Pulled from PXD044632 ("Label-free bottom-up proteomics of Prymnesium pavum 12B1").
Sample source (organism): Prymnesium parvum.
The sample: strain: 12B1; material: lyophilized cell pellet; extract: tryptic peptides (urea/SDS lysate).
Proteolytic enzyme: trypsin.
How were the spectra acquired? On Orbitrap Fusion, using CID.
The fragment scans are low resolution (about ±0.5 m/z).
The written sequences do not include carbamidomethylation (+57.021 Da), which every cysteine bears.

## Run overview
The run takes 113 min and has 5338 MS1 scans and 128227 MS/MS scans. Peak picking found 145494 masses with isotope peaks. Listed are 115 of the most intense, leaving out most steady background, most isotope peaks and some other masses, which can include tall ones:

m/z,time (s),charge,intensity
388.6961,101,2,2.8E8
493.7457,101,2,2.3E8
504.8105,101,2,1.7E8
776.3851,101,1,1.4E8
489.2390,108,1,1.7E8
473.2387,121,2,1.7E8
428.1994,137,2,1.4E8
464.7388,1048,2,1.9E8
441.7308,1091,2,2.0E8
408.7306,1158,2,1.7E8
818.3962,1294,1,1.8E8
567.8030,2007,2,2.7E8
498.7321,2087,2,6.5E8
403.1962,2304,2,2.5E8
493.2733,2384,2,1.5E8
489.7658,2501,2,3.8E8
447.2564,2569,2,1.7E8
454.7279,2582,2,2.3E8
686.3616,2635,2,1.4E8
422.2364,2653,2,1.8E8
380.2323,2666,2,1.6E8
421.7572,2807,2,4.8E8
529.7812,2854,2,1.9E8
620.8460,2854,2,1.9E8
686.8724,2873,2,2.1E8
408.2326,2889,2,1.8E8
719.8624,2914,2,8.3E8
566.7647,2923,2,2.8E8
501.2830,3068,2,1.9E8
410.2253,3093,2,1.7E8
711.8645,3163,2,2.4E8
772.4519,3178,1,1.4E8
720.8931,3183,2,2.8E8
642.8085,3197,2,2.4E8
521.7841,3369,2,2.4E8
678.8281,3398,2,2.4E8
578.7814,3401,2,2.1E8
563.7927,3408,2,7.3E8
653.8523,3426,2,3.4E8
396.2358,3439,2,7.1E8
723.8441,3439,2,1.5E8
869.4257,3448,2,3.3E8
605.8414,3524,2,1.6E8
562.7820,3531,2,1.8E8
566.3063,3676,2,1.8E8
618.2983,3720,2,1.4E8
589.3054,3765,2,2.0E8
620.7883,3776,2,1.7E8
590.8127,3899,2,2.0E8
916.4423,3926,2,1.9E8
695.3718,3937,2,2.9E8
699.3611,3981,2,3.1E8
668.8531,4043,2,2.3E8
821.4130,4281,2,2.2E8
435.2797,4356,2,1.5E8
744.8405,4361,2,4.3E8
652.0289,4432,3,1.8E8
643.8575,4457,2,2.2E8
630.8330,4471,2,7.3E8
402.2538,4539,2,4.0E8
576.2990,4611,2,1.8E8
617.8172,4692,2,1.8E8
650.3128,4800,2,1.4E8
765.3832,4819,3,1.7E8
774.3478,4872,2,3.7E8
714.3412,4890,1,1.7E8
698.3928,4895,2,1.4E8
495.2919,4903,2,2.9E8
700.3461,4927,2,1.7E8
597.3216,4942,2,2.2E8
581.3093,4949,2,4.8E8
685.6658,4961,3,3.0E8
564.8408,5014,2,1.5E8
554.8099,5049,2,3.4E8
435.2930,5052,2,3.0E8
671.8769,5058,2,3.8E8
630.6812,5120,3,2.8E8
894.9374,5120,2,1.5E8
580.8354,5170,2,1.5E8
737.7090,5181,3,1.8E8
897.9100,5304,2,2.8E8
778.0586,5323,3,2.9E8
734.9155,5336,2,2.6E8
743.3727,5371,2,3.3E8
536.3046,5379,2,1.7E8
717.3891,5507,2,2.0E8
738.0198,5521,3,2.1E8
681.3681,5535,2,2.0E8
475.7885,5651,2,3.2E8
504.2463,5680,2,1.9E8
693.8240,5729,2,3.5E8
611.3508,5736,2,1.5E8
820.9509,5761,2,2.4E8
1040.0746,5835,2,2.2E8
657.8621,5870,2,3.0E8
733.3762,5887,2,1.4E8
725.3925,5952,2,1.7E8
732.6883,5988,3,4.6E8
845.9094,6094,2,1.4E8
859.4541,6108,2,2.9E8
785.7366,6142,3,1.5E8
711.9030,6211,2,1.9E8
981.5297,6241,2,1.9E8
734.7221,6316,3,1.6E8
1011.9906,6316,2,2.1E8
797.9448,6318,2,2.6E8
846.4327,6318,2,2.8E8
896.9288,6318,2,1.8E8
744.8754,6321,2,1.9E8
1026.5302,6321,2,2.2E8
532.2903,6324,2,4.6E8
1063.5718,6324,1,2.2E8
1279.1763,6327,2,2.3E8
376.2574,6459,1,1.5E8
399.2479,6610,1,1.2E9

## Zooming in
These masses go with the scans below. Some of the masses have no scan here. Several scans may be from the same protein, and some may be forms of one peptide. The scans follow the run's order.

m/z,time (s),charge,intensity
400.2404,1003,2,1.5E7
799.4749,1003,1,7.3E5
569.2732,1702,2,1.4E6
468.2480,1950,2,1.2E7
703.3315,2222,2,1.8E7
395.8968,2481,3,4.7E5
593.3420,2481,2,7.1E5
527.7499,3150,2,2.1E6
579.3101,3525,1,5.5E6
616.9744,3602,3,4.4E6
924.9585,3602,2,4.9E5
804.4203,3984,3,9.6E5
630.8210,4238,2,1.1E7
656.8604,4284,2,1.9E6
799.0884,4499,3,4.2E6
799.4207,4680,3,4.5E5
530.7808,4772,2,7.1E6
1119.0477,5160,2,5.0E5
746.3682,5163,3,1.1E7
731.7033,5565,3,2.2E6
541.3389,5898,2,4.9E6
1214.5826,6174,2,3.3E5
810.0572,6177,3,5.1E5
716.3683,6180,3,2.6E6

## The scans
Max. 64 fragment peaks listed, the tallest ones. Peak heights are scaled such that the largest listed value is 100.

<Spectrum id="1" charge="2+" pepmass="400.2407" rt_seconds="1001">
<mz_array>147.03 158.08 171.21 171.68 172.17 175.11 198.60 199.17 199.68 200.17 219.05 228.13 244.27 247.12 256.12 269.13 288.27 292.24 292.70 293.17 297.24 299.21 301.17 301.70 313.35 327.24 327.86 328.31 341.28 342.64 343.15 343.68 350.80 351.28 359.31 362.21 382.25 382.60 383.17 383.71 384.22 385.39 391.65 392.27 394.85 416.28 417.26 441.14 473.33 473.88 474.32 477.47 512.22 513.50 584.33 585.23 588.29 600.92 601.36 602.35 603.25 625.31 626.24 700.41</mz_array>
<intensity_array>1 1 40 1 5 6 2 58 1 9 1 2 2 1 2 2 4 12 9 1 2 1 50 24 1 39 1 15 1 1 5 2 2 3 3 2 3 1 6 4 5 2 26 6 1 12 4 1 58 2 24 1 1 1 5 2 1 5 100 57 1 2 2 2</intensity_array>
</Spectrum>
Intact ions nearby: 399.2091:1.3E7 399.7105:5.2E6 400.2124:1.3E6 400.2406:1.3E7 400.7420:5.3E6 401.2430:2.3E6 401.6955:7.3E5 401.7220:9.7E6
Peak assignments: 171.21 is a2+ | 175.11 is y1+ | 199.17 is b2+ | 288.27 is y2+ | 301.17 is y6++ | 327.24 is b3+ | 350.80 is y7++ | 359.31 is y3+ | 384.22 is b4+ | 416.28 is y4+ | 417.26 is y4+ 13C | 473.33 is y5+ | 584.33 is y6-NH3+ | 585.23 is y6-NH3+ 13C | 601.36 is y6+
Ranked matches:
  VVQGGALR - 0.98
Source protein: Beta-mannosidase (AB1Y20_017485, A0AB34JNK7)

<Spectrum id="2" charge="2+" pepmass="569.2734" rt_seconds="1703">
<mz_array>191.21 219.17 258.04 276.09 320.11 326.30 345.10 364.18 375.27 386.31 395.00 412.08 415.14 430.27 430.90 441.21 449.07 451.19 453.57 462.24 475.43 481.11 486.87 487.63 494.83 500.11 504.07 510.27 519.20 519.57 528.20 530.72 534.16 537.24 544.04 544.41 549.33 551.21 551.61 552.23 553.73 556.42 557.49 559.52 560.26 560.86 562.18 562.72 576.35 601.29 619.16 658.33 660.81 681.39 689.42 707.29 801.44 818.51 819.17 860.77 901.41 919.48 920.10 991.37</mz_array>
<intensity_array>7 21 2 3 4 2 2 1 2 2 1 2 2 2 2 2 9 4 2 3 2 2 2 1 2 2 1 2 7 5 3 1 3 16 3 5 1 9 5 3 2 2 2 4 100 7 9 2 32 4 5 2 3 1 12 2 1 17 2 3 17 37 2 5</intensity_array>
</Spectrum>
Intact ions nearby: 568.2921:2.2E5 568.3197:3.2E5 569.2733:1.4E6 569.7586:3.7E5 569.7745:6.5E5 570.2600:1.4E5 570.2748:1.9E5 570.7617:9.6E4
Peak assignments: 191.21 is a2+ | 219.17 is b2+ | 258.04 is y2-H2O+ | 276.09 is y2+ | 320.11 is b3+ | 449.07 is b4+ | 462.24 is y4+ | 519.20 is y5+ | 560.26 is parent-H2O++ | 562.18 is b5+ | 576.35 is y6+ | 601.29 is b6-H2O+ | 619.16 is b6+ | 658.33 is b7-H2O+ | 689.42 is y7+ | 818.51 is y8+ | 901.41 is y9-H2O+ | 919.48 is y9+ | 991.37 is b10+
Ranked matches:
  M[Oxidation]ATELGGSVEK - 0.99
Source protein: Uncharacterized protein (AB1Y20_009044, A0AB34JZM0)

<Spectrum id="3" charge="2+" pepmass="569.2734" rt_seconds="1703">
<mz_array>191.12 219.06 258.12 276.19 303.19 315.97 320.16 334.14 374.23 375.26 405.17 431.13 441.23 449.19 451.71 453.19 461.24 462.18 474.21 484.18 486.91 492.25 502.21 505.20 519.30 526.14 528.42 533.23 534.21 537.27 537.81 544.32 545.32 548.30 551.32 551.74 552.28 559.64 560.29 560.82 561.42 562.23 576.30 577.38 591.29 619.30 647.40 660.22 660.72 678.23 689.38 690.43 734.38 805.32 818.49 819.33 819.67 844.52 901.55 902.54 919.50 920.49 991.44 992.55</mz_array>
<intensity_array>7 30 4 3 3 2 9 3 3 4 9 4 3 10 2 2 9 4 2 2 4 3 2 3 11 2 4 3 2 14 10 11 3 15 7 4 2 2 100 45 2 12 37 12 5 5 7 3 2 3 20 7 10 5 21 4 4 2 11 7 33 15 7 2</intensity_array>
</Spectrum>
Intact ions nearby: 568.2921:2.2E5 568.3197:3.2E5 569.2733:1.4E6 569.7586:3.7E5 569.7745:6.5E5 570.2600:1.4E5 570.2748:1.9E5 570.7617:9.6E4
The same precursor as scan 2 and at about the same time. The peaks in common include scan 2's b6+, b10+, y2+, y5+, y6+, y7+, y8+ and y9+.
Peak assignments: 191.12 is a2+ | 219.06 is b2+ | 258.12 is y2-H2O+ | 276.19 is y2+ | 320.16 is b3+ | 375.26 is y3+ | 431.13 is b4-H2O+ | 449.19 is b4+ | 502.21 is y5-NH3+ | 519.30 is y5+ | 544.32 is b5-H2O+ | 545.32 is b5-H2O+ 13C | 560.29 is parent-H2O++ | 562.23 is b5+ | 576.30 is y6+ | 577.38 is y6+ 13C | 591.29 is a6+ | 619.30 is b6+ | 689.38 is y7+ | 690.43 is y7+ 13C | 818.49 is y8+ | 819.33 is y8+ 13C | 901.55 is y9-H2O+ | 919.50 is y9+ | 920.49 is y9+ 13C | 991.44 is b10+ | 992.55 is b10+ 13C
Ranked matches:
  M[Oxidation]ATELGGSVEK - 0.99
Source protein: Uncharacterized protein (AB1Y20_009044, A0AB34JZM0)

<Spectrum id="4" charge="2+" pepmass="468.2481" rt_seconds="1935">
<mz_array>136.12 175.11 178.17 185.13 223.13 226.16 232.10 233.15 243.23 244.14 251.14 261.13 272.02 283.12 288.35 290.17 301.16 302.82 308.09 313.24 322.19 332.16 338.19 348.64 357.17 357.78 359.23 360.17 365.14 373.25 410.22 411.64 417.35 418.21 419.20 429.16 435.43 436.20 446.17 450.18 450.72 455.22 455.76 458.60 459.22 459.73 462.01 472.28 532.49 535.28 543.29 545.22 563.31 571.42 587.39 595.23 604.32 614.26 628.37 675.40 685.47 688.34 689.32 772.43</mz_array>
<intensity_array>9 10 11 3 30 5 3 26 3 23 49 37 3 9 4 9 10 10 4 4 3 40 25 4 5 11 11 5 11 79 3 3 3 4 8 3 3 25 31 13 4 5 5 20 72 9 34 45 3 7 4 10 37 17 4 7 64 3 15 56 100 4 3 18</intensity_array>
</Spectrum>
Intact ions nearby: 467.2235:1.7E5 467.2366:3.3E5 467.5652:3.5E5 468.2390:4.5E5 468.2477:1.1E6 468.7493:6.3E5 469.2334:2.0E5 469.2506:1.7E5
Peak assignments: 175.11 is y1+ | 223.13 is a2+ | 233.15 is b2-H2O+ | 251.14 is b2+ | 290.17 is b3-H2O+ | 308.09 is b3+ | 365.14 is b4+ | 373.25 is y3+ | 436.20 is a5+ | 455.22 is y4-NH3+ | 459.22 is parent-H2O++ | 472.28 is y4+ | 535.28 is a6+ | 545.22 is b6-H2O+ | 563.31 is b6+ | 571.42 is y5+ | 628.37 is y6+ | 685.47 is y7+ | 772.43 is y8+
Ranked matches:
  YSGGVVPTR - 0.99
Source protein: Beta-mannosidase (AB1Y20_017485, A0AB34JNK7)

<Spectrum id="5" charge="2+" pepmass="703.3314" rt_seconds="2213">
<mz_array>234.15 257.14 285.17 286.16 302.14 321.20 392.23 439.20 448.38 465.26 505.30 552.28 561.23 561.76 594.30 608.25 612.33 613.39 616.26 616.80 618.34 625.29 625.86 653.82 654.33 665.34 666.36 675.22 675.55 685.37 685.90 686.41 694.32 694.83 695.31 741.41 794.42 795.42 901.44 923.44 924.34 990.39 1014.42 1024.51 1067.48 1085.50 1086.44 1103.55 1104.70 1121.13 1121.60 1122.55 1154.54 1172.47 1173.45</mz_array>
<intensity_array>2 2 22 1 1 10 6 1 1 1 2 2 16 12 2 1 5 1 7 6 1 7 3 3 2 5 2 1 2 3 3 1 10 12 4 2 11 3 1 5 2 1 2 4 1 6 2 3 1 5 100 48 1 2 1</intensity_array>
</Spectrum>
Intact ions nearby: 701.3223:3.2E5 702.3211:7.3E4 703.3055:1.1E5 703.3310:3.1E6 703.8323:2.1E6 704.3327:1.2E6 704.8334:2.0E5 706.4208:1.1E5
Peak assignments: 234.15 is y2+ | 257.14 is a3+ | 285.17 is b3+ | 321.20 is y3+ | 392.23 is y4+ | 505.30 is y5+ | 561.23 is y10++ | 612.33 is b6+ | 613.39 is b6+ 13C | 616.26 is y11-H2O++ | 625.29 is y11++ | 653.82 is y12++ | 665.34 is y6+ | 666.36 is y6+ 13C | 694.32 is parent-H2O++ | 794.42 is y7+ | 795.42 is y7+ 13C | 923.44 is y8+ | 924.34 is y8+ 13C | 1024.51 is y9+ | 1085.50 is b10+ | 1086.44 is b10+ 13C | 1103.55 is y10-H2O+ | 1104.70 is y10-H2O+ 13C | 1121.60 is y10+ | 1122.55 is y10+ 13C
Ranked matches:
  VGQPTEECLASSK - 0.99
Source protein: Beta-mannosidase (AB1Y20_017485, A0AB34JNK7)

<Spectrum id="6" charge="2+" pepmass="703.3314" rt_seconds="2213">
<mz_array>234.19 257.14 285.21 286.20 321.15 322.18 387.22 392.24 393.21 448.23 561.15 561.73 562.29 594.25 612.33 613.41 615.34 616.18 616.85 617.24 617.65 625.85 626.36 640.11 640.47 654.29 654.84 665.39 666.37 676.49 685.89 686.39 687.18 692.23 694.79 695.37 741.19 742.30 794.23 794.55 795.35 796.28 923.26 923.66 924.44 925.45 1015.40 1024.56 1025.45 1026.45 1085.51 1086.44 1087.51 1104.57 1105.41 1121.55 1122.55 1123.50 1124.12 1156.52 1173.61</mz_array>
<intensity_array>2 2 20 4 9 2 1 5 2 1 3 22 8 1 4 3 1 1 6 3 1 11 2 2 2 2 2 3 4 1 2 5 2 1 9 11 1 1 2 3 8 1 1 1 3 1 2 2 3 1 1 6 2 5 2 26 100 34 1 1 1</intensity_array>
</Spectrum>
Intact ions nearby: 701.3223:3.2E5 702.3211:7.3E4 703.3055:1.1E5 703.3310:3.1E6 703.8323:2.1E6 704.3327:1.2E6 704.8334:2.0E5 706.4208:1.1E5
Same precursor as scan 5 and at about the same time. Recurring here: scan 5's b3+, b6+, y2+, y3+, y4+, y6+, y10+ and y10++.
Peak assignments: 234.19 is y2+ | 257.14 is a3+ | 285.21 is b3+ | 321.15 is y3+ | 392.24 is y4+ | 561.73 is y10++ | 612.33 is b6+ | 665.39 is y6+ | 1104.57 is y10-NH3+ | 1105.41 is y10-NH3+ 13C | 1121.55 is y10+
Ranked matches:
  VGQPTEECLASSK - 0.99
Source protein: Beta-mannosidase (AB1Y20_017485, A0AB34JNK7)

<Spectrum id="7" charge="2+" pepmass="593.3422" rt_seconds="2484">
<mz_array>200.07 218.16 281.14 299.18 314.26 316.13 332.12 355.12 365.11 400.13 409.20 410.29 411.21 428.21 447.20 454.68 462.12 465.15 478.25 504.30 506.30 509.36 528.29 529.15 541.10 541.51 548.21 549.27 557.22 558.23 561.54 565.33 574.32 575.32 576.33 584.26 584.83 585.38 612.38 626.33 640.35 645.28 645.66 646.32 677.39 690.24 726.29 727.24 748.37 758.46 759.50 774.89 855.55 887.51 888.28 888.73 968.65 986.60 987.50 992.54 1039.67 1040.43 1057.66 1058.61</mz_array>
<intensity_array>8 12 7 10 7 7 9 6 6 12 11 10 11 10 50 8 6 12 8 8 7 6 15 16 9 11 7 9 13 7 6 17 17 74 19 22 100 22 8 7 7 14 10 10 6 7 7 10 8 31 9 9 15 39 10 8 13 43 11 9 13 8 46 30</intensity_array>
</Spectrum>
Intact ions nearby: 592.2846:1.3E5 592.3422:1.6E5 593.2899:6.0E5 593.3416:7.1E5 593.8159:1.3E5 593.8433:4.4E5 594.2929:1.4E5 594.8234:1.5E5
Peak assignments: 218.16 is y2+ | 281.14 is b3-H2O+ | 299.18 is b3+ | 411.21 is b4-NH3+ | 428.21 is b4+ | 541.51 is b5+ | 574.32 is y5+ | 584.83 is parent-H2O++ | 612.38 is b6+ | 645.28 is y6+ | 758.46 is y7+ | 759.50 is y7+ 13C | 855.55 is b8+ | 887.51 is y8+ | 968.65 is b9+ | 986.60 is y9+ | 987.50 is y9+ 13C | 1039.67 is b10+ | 1057.66 is y10+ | 1058.61 is y10+ 13C
Ranked matches:
  KAVELANELAK - 0.99
Source protein: Uncharacterized protein (AB1Y20_009044, A0AB34JZM0)

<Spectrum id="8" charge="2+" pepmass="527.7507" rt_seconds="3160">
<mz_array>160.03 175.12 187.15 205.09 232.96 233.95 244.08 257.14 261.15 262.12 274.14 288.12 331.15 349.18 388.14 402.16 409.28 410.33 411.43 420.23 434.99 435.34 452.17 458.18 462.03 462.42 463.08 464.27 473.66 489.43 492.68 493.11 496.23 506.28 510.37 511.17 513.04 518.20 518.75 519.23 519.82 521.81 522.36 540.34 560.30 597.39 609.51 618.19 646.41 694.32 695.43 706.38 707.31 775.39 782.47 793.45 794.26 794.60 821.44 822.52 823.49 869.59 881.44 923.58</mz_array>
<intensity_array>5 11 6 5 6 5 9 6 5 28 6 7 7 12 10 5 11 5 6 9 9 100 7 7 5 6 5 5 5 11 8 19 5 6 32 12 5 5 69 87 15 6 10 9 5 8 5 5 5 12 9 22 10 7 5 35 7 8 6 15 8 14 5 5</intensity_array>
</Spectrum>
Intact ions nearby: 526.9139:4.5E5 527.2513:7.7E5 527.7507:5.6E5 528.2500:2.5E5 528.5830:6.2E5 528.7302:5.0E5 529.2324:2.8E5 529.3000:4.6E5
Peak assignments: 175.12 is y1+ | 244.08 is b2-H2O+ | 262.12 is b2+ or y2+ | 331.15 is b3-H2O+ | 349.18 is b3+ | 409.28 is y3+ | 519.23 is parent-H2O++ | 522.36 is y4+ | 609.51 is y5+ | 646.41 is b6+ | 706.38 is y6+ | 707.31 is y6+ 13C | 793.45 is y7+ | 794.26 is y7+ 13C
Ranked matches:
  CTSPSIFSR - 0.99
Source protein: Uncharacterized protein (AB1Y20_009044, A0AB34JZM0)

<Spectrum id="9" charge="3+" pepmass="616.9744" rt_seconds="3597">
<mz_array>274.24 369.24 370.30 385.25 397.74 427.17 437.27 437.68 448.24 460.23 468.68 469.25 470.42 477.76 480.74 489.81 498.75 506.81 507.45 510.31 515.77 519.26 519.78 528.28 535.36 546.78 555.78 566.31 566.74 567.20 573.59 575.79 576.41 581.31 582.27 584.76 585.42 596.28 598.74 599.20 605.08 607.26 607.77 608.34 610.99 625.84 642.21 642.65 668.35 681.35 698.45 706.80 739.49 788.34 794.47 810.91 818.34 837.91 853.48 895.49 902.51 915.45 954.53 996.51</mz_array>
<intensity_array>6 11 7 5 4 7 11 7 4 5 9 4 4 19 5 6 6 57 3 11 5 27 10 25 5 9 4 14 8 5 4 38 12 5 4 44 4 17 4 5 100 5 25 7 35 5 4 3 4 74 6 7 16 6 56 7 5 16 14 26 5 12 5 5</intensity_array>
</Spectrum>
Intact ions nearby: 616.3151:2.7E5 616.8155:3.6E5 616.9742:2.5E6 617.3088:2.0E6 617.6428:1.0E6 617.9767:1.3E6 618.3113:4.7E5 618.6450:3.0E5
Peak assignments: 274.24 is y2+ | 385.25 is b3+ | 397.74 is y6++ | 437.27 is y3+ | 448.24 is y7++ | 468.68 is b9-H2O++ | 477.76 is b9++ | 498.75 is y8++ | 519.26 is b10-H2O++ | 528.28 is b10++ | 546.78 is y9-H2O++ | 555.78 is y9++ | 566.31 is y4+ | 575.79 is b11-H2O++ | 581.31 is b5+ | 584.76 is b11++ | 610.99 is parent-H2O+++ | 668.35 is b6+ | 681.35 is y5+ | 739.49 is b7+ | 794.47 is y6+ | 810.91 is y14++ | 837.91 is b15++ | 853.48 is b8+ | 895.49 is y7+ | 954.53 is b9+ | 996.51 is y8+
Ranked matches:
  NNRPVSANTTLDEYVR - 0.99
Source protein: Uncharacterized protein (AB1Y20_009044, A0AB34JZM0)

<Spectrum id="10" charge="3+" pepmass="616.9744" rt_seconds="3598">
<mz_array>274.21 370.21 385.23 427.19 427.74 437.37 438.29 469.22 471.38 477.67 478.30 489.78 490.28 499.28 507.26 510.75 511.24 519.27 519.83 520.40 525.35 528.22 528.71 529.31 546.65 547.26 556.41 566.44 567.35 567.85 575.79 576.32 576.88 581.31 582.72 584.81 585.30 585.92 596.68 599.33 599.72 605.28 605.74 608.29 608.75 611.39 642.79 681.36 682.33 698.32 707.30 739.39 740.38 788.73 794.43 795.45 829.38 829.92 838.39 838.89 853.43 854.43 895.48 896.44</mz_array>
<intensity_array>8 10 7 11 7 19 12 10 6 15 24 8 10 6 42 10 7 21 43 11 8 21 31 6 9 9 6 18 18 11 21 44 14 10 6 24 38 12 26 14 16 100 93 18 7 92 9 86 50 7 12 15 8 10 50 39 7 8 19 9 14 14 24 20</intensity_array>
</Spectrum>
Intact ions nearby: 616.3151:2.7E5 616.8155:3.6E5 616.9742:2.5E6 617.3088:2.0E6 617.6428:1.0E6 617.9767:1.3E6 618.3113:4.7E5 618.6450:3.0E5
Same precursor as scan 9 and at about the same time. Recurring here: scan 9's b10++, b15++, y2+, y3+, y4+, y5+, y6+ and y7+.
Peak assignments: 274.21 is y2+ | 370.21 is b7++ | 385.23 is b3+ | 427.19 is b8++ | 437.37 is y3+ | 477.67 is b9++ | 528.71 is b10++ | 566.44 is y4+ | 581.31 is b5+ | 585.30 is b11++ | 611.39 is parent-H2O+++ | 681.36 is y5+ | 682.33 is y5+ 13C | 739.39 is b7+ | 740.38 is b7+ 13C | 788.73 is b14++ | 794.43 is y6+ | 838.39 is b15++ | 853.43 is b8+ | 895.48 is y7+
Ranked matches:
  NNRPVSANTTLDEYVR - 0.99
Source protein: Uncharacterized protein (AB1Y20_009044, A0AB34JZM0)

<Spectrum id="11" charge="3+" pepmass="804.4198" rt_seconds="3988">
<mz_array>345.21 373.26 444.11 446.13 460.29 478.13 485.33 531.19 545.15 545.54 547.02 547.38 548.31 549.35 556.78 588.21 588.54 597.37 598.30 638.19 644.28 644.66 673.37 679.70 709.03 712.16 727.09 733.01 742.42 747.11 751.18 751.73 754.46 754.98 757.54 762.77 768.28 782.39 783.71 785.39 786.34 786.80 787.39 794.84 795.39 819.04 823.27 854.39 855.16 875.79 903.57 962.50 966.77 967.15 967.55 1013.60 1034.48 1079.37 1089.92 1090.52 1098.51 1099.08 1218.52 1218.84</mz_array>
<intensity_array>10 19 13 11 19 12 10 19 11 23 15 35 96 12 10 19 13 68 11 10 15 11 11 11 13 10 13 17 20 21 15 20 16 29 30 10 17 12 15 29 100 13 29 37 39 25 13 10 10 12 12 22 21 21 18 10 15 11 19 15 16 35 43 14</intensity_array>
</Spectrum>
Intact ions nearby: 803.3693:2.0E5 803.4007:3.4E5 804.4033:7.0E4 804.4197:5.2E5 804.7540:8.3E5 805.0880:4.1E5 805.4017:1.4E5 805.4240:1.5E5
Peak assignments: 446.13 is y4+ | 545.54 is y5+ | 597.37 is y12++ | 644.28 is y6+ | 754.98 is y15++ or b15-H2O++ | 757.54 is y7+ | 819.04 is y16++ or b17-H2O++ | 854.39 is y17++ | 903.57 is b9+ | 962.50 is y19++ | 1034.48 is y21++ | 1099.08 is y22++ | 1218.52 is b12+
Ranked matches:
  LTEGSSEAKPM[Oxidation]APPNGAIVVGTIR - 0.90
Source protein: Uncharacterized protein (AB1Y20_009044, A0AB34JZM0)

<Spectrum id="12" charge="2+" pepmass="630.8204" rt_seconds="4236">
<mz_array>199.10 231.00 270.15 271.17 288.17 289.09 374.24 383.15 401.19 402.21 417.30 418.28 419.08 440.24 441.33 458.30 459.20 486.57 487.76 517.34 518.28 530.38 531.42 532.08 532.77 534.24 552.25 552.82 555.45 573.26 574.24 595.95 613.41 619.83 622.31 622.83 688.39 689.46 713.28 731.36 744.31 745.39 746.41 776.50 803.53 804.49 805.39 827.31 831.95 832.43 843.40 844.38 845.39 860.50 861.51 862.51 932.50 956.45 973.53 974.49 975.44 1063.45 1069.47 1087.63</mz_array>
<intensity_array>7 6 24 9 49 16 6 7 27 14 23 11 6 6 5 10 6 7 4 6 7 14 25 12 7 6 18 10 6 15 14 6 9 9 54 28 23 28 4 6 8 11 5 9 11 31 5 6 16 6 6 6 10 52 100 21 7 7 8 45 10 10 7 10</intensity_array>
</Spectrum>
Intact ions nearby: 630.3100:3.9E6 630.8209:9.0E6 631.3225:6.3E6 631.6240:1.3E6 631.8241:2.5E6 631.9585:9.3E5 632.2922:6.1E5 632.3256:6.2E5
Peak assignments: 270.15 is b3-H2O+ | 288.17 is b3+ or y2+ | 383.15 is b4-H2O+ | 401.19 is b4+ | 417.30 is y3+ | 440.24 is b5-H2O+ | 458.30 is b5+ | 530.38 is y4+ | 573.26 is b6+ | 613.41 is y5-H2O+ | 622.31 is parent-H2O++ | 688.39 is y6+ | 713.28 is b8-H2O+ | 731.36 is b8+ | 803.53 is y7+ | 843.40 is y8-NH3+ | 844.38 is b9+ | 860.50 is y8+
Ranked matches:
  ASELGDGTLELR - 0.99
Source protein: Uncharacterized protein (AB1Y20_009044, A0AB34JZM0)

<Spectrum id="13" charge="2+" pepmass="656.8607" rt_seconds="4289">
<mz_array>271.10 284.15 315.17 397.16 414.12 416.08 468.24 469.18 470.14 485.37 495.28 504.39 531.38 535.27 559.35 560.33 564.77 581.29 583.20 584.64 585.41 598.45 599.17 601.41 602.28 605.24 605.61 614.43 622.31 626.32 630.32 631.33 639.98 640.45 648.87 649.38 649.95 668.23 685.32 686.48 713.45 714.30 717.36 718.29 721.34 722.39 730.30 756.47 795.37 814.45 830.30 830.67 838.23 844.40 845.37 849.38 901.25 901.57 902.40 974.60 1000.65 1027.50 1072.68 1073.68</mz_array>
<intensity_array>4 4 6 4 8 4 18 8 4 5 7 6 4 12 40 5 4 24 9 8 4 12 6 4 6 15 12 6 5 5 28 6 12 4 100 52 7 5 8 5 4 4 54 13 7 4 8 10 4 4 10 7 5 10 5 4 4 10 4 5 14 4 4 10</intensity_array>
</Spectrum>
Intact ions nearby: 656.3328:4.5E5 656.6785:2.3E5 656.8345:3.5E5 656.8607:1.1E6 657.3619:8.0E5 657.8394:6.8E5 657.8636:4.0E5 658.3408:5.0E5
Peak assignments: 271.10 is y2-NH3+ | 397.16 is b4+ | 414.12 is y9-H2O++ | 416.08 is y4+ | 468.24 is b5+ | 531.38 is y5+ | 583.20 is b6+ | 602.28 is y6+ | 622.31 is b7-H2O+ | 640.45 is b7+ | 730.30 is y8+
Ranked matches:
  LVLAADGAADGALR - 0.80
Source protein: 3-beta hydroxysteroid dehydrogenase/isomerase domain-containing protein (AB1Y20_021805, A0AB34JN81), if the peptide is right

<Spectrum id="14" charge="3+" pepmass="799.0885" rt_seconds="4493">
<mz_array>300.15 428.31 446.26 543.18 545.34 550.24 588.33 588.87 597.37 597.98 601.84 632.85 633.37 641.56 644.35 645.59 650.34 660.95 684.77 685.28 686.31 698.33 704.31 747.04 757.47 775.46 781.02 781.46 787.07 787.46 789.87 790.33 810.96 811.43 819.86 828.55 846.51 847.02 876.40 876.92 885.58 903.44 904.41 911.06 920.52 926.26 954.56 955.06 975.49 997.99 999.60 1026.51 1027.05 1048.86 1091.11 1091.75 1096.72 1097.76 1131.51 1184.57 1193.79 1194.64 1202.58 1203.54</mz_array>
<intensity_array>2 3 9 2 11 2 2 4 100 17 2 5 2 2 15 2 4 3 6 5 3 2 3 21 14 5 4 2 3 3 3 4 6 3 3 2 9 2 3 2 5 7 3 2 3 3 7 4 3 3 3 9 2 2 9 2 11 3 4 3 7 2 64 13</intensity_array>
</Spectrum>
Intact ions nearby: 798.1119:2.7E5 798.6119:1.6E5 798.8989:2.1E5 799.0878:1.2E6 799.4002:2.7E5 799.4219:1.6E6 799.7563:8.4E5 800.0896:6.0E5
Compared with scan 11, this peptide measures about 15.99 Da lighter. Shared peaks include that scan's b9+, y4+, y5+, y6+, y7+ and y12++. Shifted by that mass, divided by the ion's charge: scan 11's b12+ to 1202.58, y17++ to 846.51, y19++ to 954.56, y21++ to 1026.51, y22++ to 1091.11.
Peak assignments: 428.31 is y4-H2O+ | 446.26 is y4+ | 545.34 is y5+ | 597.37 is y12++ | 632.85 is y13++ | 644.35 is y6+ | 650.34 is b13++ | 704.31 is b7+ | 747.04 is y15++ or b15-H2O++ | 757.47 is y7+ | 819.86 is b17++ | 828.55 is y8+ | 846.51 is y17++ | 876.40 is b18++ | 885.58 is y9+ | 903.44 is b9+ | 904.41 is b9+ 13C | 911.06 is y18++ | 954.56 is y19++ | 975.49 is b20++ | 997.99 is y20++ | 999.60 is y10+ | 1026.51 is y21++ | 1091.11 is y22++ | 1096.72 is y11+ | 1097.76 is y11+ 13C | 1131.51 is b11+ | 1184.57 is b12-H2O+ | 1193.79 is y12+ | 1194.64 is y12+ 13C | 1202.58 is b12+ | 1203.54 is b12+ 13C
Ranked matches:
  LTEGSSEAKPMAPPNGAIVVGTIR - 0.99
Source protein: Uncharacterized protein (AB1Y20_009044, A0AB34JZM0)

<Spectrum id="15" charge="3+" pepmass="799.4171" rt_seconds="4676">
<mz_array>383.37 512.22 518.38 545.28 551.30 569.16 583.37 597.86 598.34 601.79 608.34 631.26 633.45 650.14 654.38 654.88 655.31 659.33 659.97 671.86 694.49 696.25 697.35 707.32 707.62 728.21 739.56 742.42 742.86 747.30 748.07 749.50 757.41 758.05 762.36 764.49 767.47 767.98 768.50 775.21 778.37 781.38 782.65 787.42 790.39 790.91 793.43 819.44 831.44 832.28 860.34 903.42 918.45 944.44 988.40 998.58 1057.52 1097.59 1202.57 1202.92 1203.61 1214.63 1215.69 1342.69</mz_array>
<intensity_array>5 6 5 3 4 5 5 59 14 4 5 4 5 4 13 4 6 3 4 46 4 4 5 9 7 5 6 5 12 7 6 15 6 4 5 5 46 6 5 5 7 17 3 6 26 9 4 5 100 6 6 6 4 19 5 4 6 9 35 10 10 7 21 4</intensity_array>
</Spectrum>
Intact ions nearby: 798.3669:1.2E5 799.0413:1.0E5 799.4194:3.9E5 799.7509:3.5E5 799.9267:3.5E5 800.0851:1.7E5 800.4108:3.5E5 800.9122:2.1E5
Relative to scan 14, this peptide measures about 0.99 Da heavier. Recurring here: scan 14's b9+, b12+, y5+ and y12++.
Peak assignments: 545.28 is y5+ | 597.86 is y12++ | 601.79 is b12++ | 633.45 is y13++ | 775.21 is b8+ | 903.42 is b9+ | 998.58 is y20++ | 1097.59 is y11+ | 1202.57 is b12+
Ranked matches:
  LTEGSSEAKPMAPPN[Deamidated]GAIVVGTIR - 0.60
Source protein: Uncharacterized protein (AB1Y20_009044, A0AB34JZM0), if the peptide is right

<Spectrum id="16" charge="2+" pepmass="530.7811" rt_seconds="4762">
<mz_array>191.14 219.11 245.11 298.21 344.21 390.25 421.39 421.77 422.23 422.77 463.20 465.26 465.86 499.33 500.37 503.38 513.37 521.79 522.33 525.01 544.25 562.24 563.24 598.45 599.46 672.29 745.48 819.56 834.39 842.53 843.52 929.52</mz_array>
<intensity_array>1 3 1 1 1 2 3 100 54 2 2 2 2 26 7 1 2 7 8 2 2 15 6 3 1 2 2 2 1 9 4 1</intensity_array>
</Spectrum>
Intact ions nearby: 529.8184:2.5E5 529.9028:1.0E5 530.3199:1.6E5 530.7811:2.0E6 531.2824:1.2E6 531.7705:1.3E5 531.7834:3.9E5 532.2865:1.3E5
Peak assignments: 191.14 is a2+ | 219.11 is b2+ | 421.77 is y7++ | 463.20 is b4+ | 465.26 is y8++ | 499.33 is y4+ | 500.37 is y4+ 13C | 521.79 is parent-H2O++ | 544.25 is b5-H2O+ | 562.24 is b5+ | 563.24 is b5+ 13C | 598.45 is y5+ | 599.46 is y5+ 13C | 842.53 is y7+ | 843.52 is y7+ 13C
Ranked matches:
  MSPFVPNLR - 0.99
Source protein: Uncharacterized protein (AB1Y20_009044, A0AB34JZM0)

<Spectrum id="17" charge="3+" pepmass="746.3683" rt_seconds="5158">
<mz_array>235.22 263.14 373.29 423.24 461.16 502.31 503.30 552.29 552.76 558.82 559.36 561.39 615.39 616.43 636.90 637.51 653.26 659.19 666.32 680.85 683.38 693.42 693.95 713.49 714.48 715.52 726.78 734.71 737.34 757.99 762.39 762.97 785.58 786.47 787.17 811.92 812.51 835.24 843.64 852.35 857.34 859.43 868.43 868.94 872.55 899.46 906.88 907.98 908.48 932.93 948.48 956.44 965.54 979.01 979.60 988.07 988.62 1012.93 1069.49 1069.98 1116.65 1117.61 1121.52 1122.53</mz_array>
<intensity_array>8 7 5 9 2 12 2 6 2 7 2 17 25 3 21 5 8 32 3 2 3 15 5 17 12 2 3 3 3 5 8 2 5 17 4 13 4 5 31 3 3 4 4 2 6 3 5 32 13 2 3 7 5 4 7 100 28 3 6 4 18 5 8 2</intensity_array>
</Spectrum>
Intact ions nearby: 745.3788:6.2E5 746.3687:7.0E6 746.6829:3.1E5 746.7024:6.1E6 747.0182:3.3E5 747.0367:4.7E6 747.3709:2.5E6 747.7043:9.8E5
Peak assignments: 235.22 is a2+ | 263.14 is b2+ | 373.29 is y3+ | 423.24 is b3+ | 502.31 is y4+ | 503.30 is y4+ 13C | 552.29 is b4+ | 558.82 is y10++ | 561.39 is b9++ | 615.39 is y5+ | 616.43 is y5+ 13C | 636.90 is y11++ | 659.19 is y17+++ | 666.32 is b5+ | 683.38 is b11++ | 693.42 is y12++ | 713.49 is y18+++ | 714.48 is y6+ | 715.52 is y6+ 13C | 757.99 is y13++ | 762.39 is b13++ | 785.58 is y7+ | 786.47 is y14++ | 811.92 is b14++ | 843.64 is y15++ | 852.35 is b7+ | 868.43 is b15++ | 872.55 is y8+ | 907.98 is y16++ | 948.48 is b8-NH3+ | 965.54 is b8+ | 988.07 is y17++ | 1069.49 is y18++ | 1116.65 is y10+ | 1117.61 is y10+ 13C | 1121.52 is b9+ | 1122.53 is b9+ 13C
Ranked matches:
  VYCENGELRPFSAVIETPR - 0.99
Source protein: Beta-mannosidase (AB1Y20_017485, A0AB34JNK7)

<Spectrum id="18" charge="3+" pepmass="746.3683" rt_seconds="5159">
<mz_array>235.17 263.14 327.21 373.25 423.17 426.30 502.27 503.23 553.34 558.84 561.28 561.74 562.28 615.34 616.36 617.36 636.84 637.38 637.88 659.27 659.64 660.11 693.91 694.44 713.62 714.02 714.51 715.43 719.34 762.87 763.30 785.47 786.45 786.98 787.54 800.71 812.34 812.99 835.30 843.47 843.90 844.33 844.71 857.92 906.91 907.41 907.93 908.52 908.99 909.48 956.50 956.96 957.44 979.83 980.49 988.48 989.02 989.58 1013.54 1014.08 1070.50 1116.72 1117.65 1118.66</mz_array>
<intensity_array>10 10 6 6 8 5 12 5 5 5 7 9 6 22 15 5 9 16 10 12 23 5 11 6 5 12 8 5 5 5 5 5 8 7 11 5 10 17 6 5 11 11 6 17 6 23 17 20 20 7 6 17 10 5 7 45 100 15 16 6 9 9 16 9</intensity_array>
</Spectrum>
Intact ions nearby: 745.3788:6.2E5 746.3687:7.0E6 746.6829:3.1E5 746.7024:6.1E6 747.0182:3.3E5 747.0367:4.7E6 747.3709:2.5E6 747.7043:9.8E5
The same precursor as scan 17 and at about the same time. The peaks in common include scan 17's y10+, y10++, y11++, y14++, y15++, y16++, y17++ and y17+++.
Peak assignments: 235.17 is a2+ | 263.14 is b2+ | 373.25 is y3+ | 423.17 is b3+ | 502.27 is y4+ | 503.23 is y4+ 13C | 558.84 is y10++ | 561.74 is b9++ | 615.34 is y5+ | 636.84 is y11++ | 659.27 is y17+++ | 714.51 is y6+ | 785.47 is y7+ | 786.45 is y14++ | 812.34 is b14++ | 835.30 is b7-NH3+ | 843.90 is y15++ | 907.93 is y16++ | 988.48 is y17++ | 1116.72 is y10+
Ranked matches:
  VYCENGELRPFSAVIETPR - 0.99
Source protein: Beta-mannosidase (AB1Y20_017485, A0AB34JNK7)

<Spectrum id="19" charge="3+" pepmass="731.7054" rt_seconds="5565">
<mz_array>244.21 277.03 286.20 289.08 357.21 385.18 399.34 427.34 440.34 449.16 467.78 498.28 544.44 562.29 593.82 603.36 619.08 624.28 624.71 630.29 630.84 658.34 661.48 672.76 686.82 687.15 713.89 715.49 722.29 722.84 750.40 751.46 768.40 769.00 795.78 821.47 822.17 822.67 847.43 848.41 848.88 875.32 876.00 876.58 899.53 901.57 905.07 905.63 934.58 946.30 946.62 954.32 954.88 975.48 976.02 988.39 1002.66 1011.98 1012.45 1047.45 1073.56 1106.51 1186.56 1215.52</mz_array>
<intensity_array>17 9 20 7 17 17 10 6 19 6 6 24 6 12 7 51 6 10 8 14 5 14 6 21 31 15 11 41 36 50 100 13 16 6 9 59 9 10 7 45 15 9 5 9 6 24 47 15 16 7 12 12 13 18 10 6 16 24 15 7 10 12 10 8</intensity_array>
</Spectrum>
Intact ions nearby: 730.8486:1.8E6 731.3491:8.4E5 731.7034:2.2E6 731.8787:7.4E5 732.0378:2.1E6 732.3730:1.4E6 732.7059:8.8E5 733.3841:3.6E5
Peak assignments: 244.21 is y2+ | 286.20 is b3+ | 357.21 is a4+ | 385.18 is b4+ | 440.34 is y4+ | 467.78 is y8++ | 498.28 is b5+ | 603.36 is y5+ | 624.28 is y11++ | 630.29 is b11++ or a6+ | 658.34 is b6+ | 686.82 is b12++ | 722.84 is b13++ | 750.40 is y6+ | 751.46 is y6+ 13C | 768.40 is y13++ | 795.78 is b14++ | 821.47 is y7+ | 848.41 is y14++ | 905.07 is y15++ | 934.58 is y8+ | 954.88 is y16++ | 975.48 is b17++ | 1011.98 is y17++ | 1047.45 is y18++
Ranked matches:
  VADVLCCKPSELAFYPVPK - 0.99
Source protein: Uncharacterized protein (AB1Y20_009044, A0AB34JZM0)

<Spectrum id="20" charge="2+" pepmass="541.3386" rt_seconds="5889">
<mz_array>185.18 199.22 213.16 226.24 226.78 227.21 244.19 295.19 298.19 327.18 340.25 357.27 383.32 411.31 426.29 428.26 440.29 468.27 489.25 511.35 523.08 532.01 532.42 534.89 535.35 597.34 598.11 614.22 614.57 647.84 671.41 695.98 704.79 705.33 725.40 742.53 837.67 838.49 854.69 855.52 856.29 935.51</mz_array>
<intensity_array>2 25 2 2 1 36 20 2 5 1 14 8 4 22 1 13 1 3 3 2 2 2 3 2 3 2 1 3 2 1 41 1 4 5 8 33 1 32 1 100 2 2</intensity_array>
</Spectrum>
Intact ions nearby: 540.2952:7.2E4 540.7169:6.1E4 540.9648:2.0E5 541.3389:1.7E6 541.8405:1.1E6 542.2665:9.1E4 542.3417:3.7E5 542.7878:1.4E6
Peak assignments: 199.22 is a2+ | 226.24 is y2-H2O+ | 227.21 is b2+ | 244.19 is y2+ | 340.25 is b3+ | 357.27 is y3+ | 383.32 is a4+ | 411.31 is b4+ | 428.26 is y8++ | 468.27 is b5+ | 532.42 is parent-H2O++ | 671.41 is y6+ | 742.53 is y7+ | 838.49 is b8+ | 855.52 is y8+
Ranked matches:
  LILAGAWIPK - 0.99
Source protein: Uncharacterized protein (AB1Y20_009044, A0AB34JZM0)

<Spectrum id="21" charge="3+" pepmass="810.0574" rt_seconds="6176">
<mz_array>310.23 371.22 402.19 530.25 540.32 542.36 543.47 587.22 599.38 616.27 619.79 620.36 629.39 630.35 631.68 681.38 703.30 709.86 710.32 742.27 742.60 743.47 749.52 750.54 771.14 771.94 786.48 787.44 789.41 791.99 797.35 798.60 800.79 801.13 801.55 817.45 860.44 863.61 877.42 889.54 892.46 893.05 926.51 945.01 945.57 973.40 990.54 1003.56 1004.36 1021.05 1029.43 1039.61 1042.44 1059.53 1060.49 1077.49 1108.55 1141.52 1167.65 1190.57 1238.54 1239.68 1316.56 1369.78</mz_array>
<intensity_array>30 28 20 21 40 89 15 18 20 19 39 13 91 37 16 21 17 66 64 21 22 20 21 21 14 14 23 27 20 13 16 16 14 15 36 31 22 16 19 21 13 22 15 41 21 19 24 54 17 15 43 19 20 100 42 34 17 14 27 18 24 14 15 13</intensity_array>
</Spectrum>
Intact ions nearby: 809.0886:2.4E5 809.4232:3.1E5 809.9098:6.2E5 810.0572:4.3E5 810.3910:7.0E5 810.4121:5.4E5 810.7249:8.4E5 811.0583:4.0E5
Peak assignments: 310.23 is y2+ | 371.22 is b4+ | 530.25 is y8++ | 540.32 is y4+ | 619.79 is b12++ | 703.30 is y5+ | 742.60 is b14++ | 797.35 is b8+ or b15-H2O++ | 817.45 is y6+ | 863.61 is b16++ | 926.51 is b9+ | 945.01 is b17++ | 1029.43 is y17++ | 1039.61 is b10+ | 1042.44 is y8-NH3+ | 1059.53 is y8+ | 1060.49 is y8+ 13C | 1108.55 is y19++ | 1141.52 is b20++ | 1167.65 is b11+ | 1190.57 is y9+ | 1369.78 is b13+
Ranked matches:
  VLGTPTLDEIQAMNQNYTEYK - 0.99
Source protein: Protein kinase domain-containing protein (AB1Y20_004484, A0AB34IY78)

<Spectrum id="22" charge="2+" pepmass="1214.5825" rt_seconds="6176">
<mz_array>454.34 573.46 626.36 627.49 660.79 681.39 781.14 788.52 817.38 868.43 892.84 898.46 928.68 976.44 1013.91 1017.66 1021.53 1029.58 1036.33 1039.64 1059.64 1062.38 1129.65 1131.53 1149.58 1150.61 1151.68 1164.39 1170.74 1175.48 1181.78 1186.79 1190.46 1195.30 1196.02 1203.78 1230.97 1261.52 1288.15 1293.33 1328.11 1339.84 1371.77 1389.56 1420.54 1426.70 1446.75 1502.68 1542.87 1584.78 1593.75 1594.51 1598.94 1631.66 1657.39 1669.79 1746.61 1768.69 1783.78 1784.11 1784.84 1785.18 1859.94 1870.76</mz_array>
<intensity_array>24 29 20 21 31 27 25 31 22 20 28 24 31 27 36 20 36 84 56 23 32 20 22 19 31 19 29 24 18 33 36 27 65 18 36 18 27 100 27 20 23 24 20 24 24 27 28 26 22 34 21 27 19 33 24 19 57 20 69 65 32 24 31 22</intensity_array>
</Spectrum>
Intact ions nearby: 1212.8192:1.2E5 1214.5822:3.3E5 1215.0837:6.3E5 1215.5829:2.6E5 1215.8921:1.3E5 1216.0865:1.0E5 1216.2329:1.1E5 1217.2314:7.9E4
Same neutral mass as scan 21, in a different charge state and at about the same time. The peaks in common include that scan's b10+, y6+, y8+, y9+ and y17++.
Peak assignments: 817.38 is y6+ | 898.46 is a9+ | 1021.53 is b10-H2O+ | 1029.58 is y17++ | 1039.64 is b10+ | 1059.64 is y8+ | 1149.58 is b11-H2O+ | 1190.46 is y9+ | 1261.52 is y10+ | 1389.56 is y11+ | 1502.68 is y12+ | 1593.75 is b15-H2O+ | 1631.66 is y13+ | 1746.61 is y14+ | 1859.94 is y15+ | 1870.76 is b17-H2O+
Ranked matches:
  VLGTPTLDEIQAMNQNYTEYK - 0.99
Source protein: Protein kinase domain-containing protein (AB1Y20_004484, A0AB34IY78)

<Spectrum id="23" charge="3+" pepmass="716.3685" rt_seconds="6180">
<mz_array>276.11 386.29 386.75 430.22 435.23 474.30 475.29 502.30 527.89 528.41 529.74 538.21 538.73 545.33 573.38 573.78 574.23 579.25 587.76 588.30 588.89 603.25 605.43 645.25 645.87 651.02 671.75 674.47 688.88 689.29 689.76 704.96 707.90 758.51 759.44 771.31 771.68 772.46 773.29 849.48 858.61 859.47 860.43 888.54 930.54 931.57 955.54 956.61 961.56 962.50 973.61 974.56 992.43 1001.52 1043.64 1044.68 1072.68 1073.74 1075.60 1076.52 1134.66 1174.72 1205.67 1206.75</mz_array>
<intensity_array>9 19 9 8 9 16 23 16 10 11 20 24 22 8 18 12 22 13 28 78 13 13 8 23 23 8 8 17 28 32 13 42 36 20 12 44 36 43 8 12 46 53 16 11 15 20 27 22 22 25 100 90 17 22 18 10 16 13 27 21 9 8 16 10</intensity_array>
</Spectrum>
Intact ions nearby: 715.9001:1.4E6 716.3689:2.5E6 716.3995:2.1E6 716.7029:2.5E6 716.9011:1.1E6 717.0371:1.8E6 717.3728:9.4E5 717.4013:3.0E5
Peak assignments: 386.29 is y7++ | 430.22 is y8++ | 474.30 is y4+ | 545.33 is y5+ | 674.47 is y6+ | 689.29 is b12++ | 771.68 is y7+ | 858.61 is y8+ | 955.54 is y9-H2O+ | 961.56 is b8+ | 973.61 is y9+ | 1072.68 is y10+ | 1073.74 is y10+ 13C | 1075.60 is b9+ | 1076.52 is b9+ 13C | 1174.72 is b10+
Ranked matches:
  ATYFHDLLNVDSPEATLIK - 0.90
Source protein: Uncharacterized protein (AB1Y20_009044, A0AB34JZM0)

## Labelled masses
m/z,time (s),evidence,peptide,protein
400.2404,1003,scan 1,VVQGGALR,Beta-mannosidase (A0AB34JNK7)
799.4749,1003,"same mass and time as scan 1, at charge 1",VVQGGALR,Beta-mannosidase (A0AB34JNK7)
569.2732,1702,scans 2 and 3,M[Oxidation]ATELGGSVEK,Uncharacterized protein (A0AB34JZM0)
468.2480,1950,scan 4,YSGGVVPTR,Beta-mannosidase (A0AB34JNK7)
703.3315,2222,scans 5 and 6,VGQPTEECLASSK,Beta-mannosidase (A0AB34JNK7)
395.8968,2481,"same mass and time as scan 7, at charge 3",KAVELANELAK,Uncharacterized protein (A0AB34JZM0)
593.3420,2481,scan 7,KAVELANELAK,Uncharacterized protein (A0AB34JZM0)
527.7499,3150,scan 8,CTSPSIFSR,Uncharacterized protein (A0AB34JZM0)
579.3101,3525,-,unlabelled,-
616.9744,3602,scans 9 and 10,NNRPVSANTTLDEYVR,Uncharacterized protein (A0AB34JZM0)
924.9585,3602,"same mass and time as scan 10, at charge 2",NNRPVSANTTLDEYVR,Uncharacterized protein (A0AB34JZM0)
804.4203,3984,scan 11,LTEGSSEAKPM[Oxidation]APPNGAIVVGTIR,Uncharacterized protein (A0AB34JZM0)
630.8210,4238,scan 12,ASELGDGTLELR,Uncharacterized protein (A0AB34JZM0)
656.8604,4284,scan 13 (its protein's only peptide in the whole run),LVLAADGAADGALR (uncertain),"3-beta hydroxysteroid dehydrogenase/isomerase domain-containing protein (A0AB34JN81), if the peptide is right (rests on one peptide)"
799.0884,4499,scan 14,LTEGSSEAKPMAPPNGAIVVGTIR,Uncharacterized protein (A0AB34JZM0)
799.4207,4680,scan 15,LTEGSSEAKPMAPPN[Deamidated]GAIVVGTIR (uncertain),"Uncharacterized protein (A0AB34JZM0), if the peptide is right"
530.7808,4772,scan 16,MSPFVPNLR,Uncharacterized protein (A0AB34JZM0)
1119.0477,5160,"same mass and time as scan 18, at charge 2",VYCENGELRPFSAVIETPR,Beta-mannosidase (A0AB34JNK7)
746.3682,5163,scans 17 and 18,VYCENGELRPFSAVIETPR,Beta-mannosidase (A0AB34JNK7)
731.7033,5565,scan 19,VADVLCCKPSELAFYPVPK,Uncharacterized protein (A0AB34JZM0)
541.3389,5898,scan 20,LILAGAWIPK,Uncharacterized protein (A0AB34JZM0)
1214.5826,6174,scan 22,VLGTPTLDEIQAMNQNYTEYK,Protein kinase domain-containing protein (A0AB34IY78)
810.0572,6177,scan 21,VLGTPTLDEIQAMNQNYTEYK,Protein kinase domain-containing protein (A0AB34IY78)
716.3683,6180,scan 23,ATYFHDLLNVDSPEATLIK,Uncharacterized protein (A0AB34JZM0)

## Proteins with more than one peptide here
- Scans 1, 4, 5, 6, 17 and 18: 4 peptides of Beta-mannosidase (AB1Y20_017485, A0AB34JNK7). These scans cover residues 72-80, 138-156 and 182-202 of its 304 residues.
- Scans 2, 3, 7, 8, 9, 10, 11, 12, 14, 16, 19, 20 and 23: 10 peptides of Uncharacterized protein (AB1Y20_009044, A0AB34JZM0). These scans cover residues 70-94, 121-129, 134-157, 179-197, 209-219, 316-325, 454-472, 489-500 and 540-550 of its 552 residues. Scan 15 may belong here too.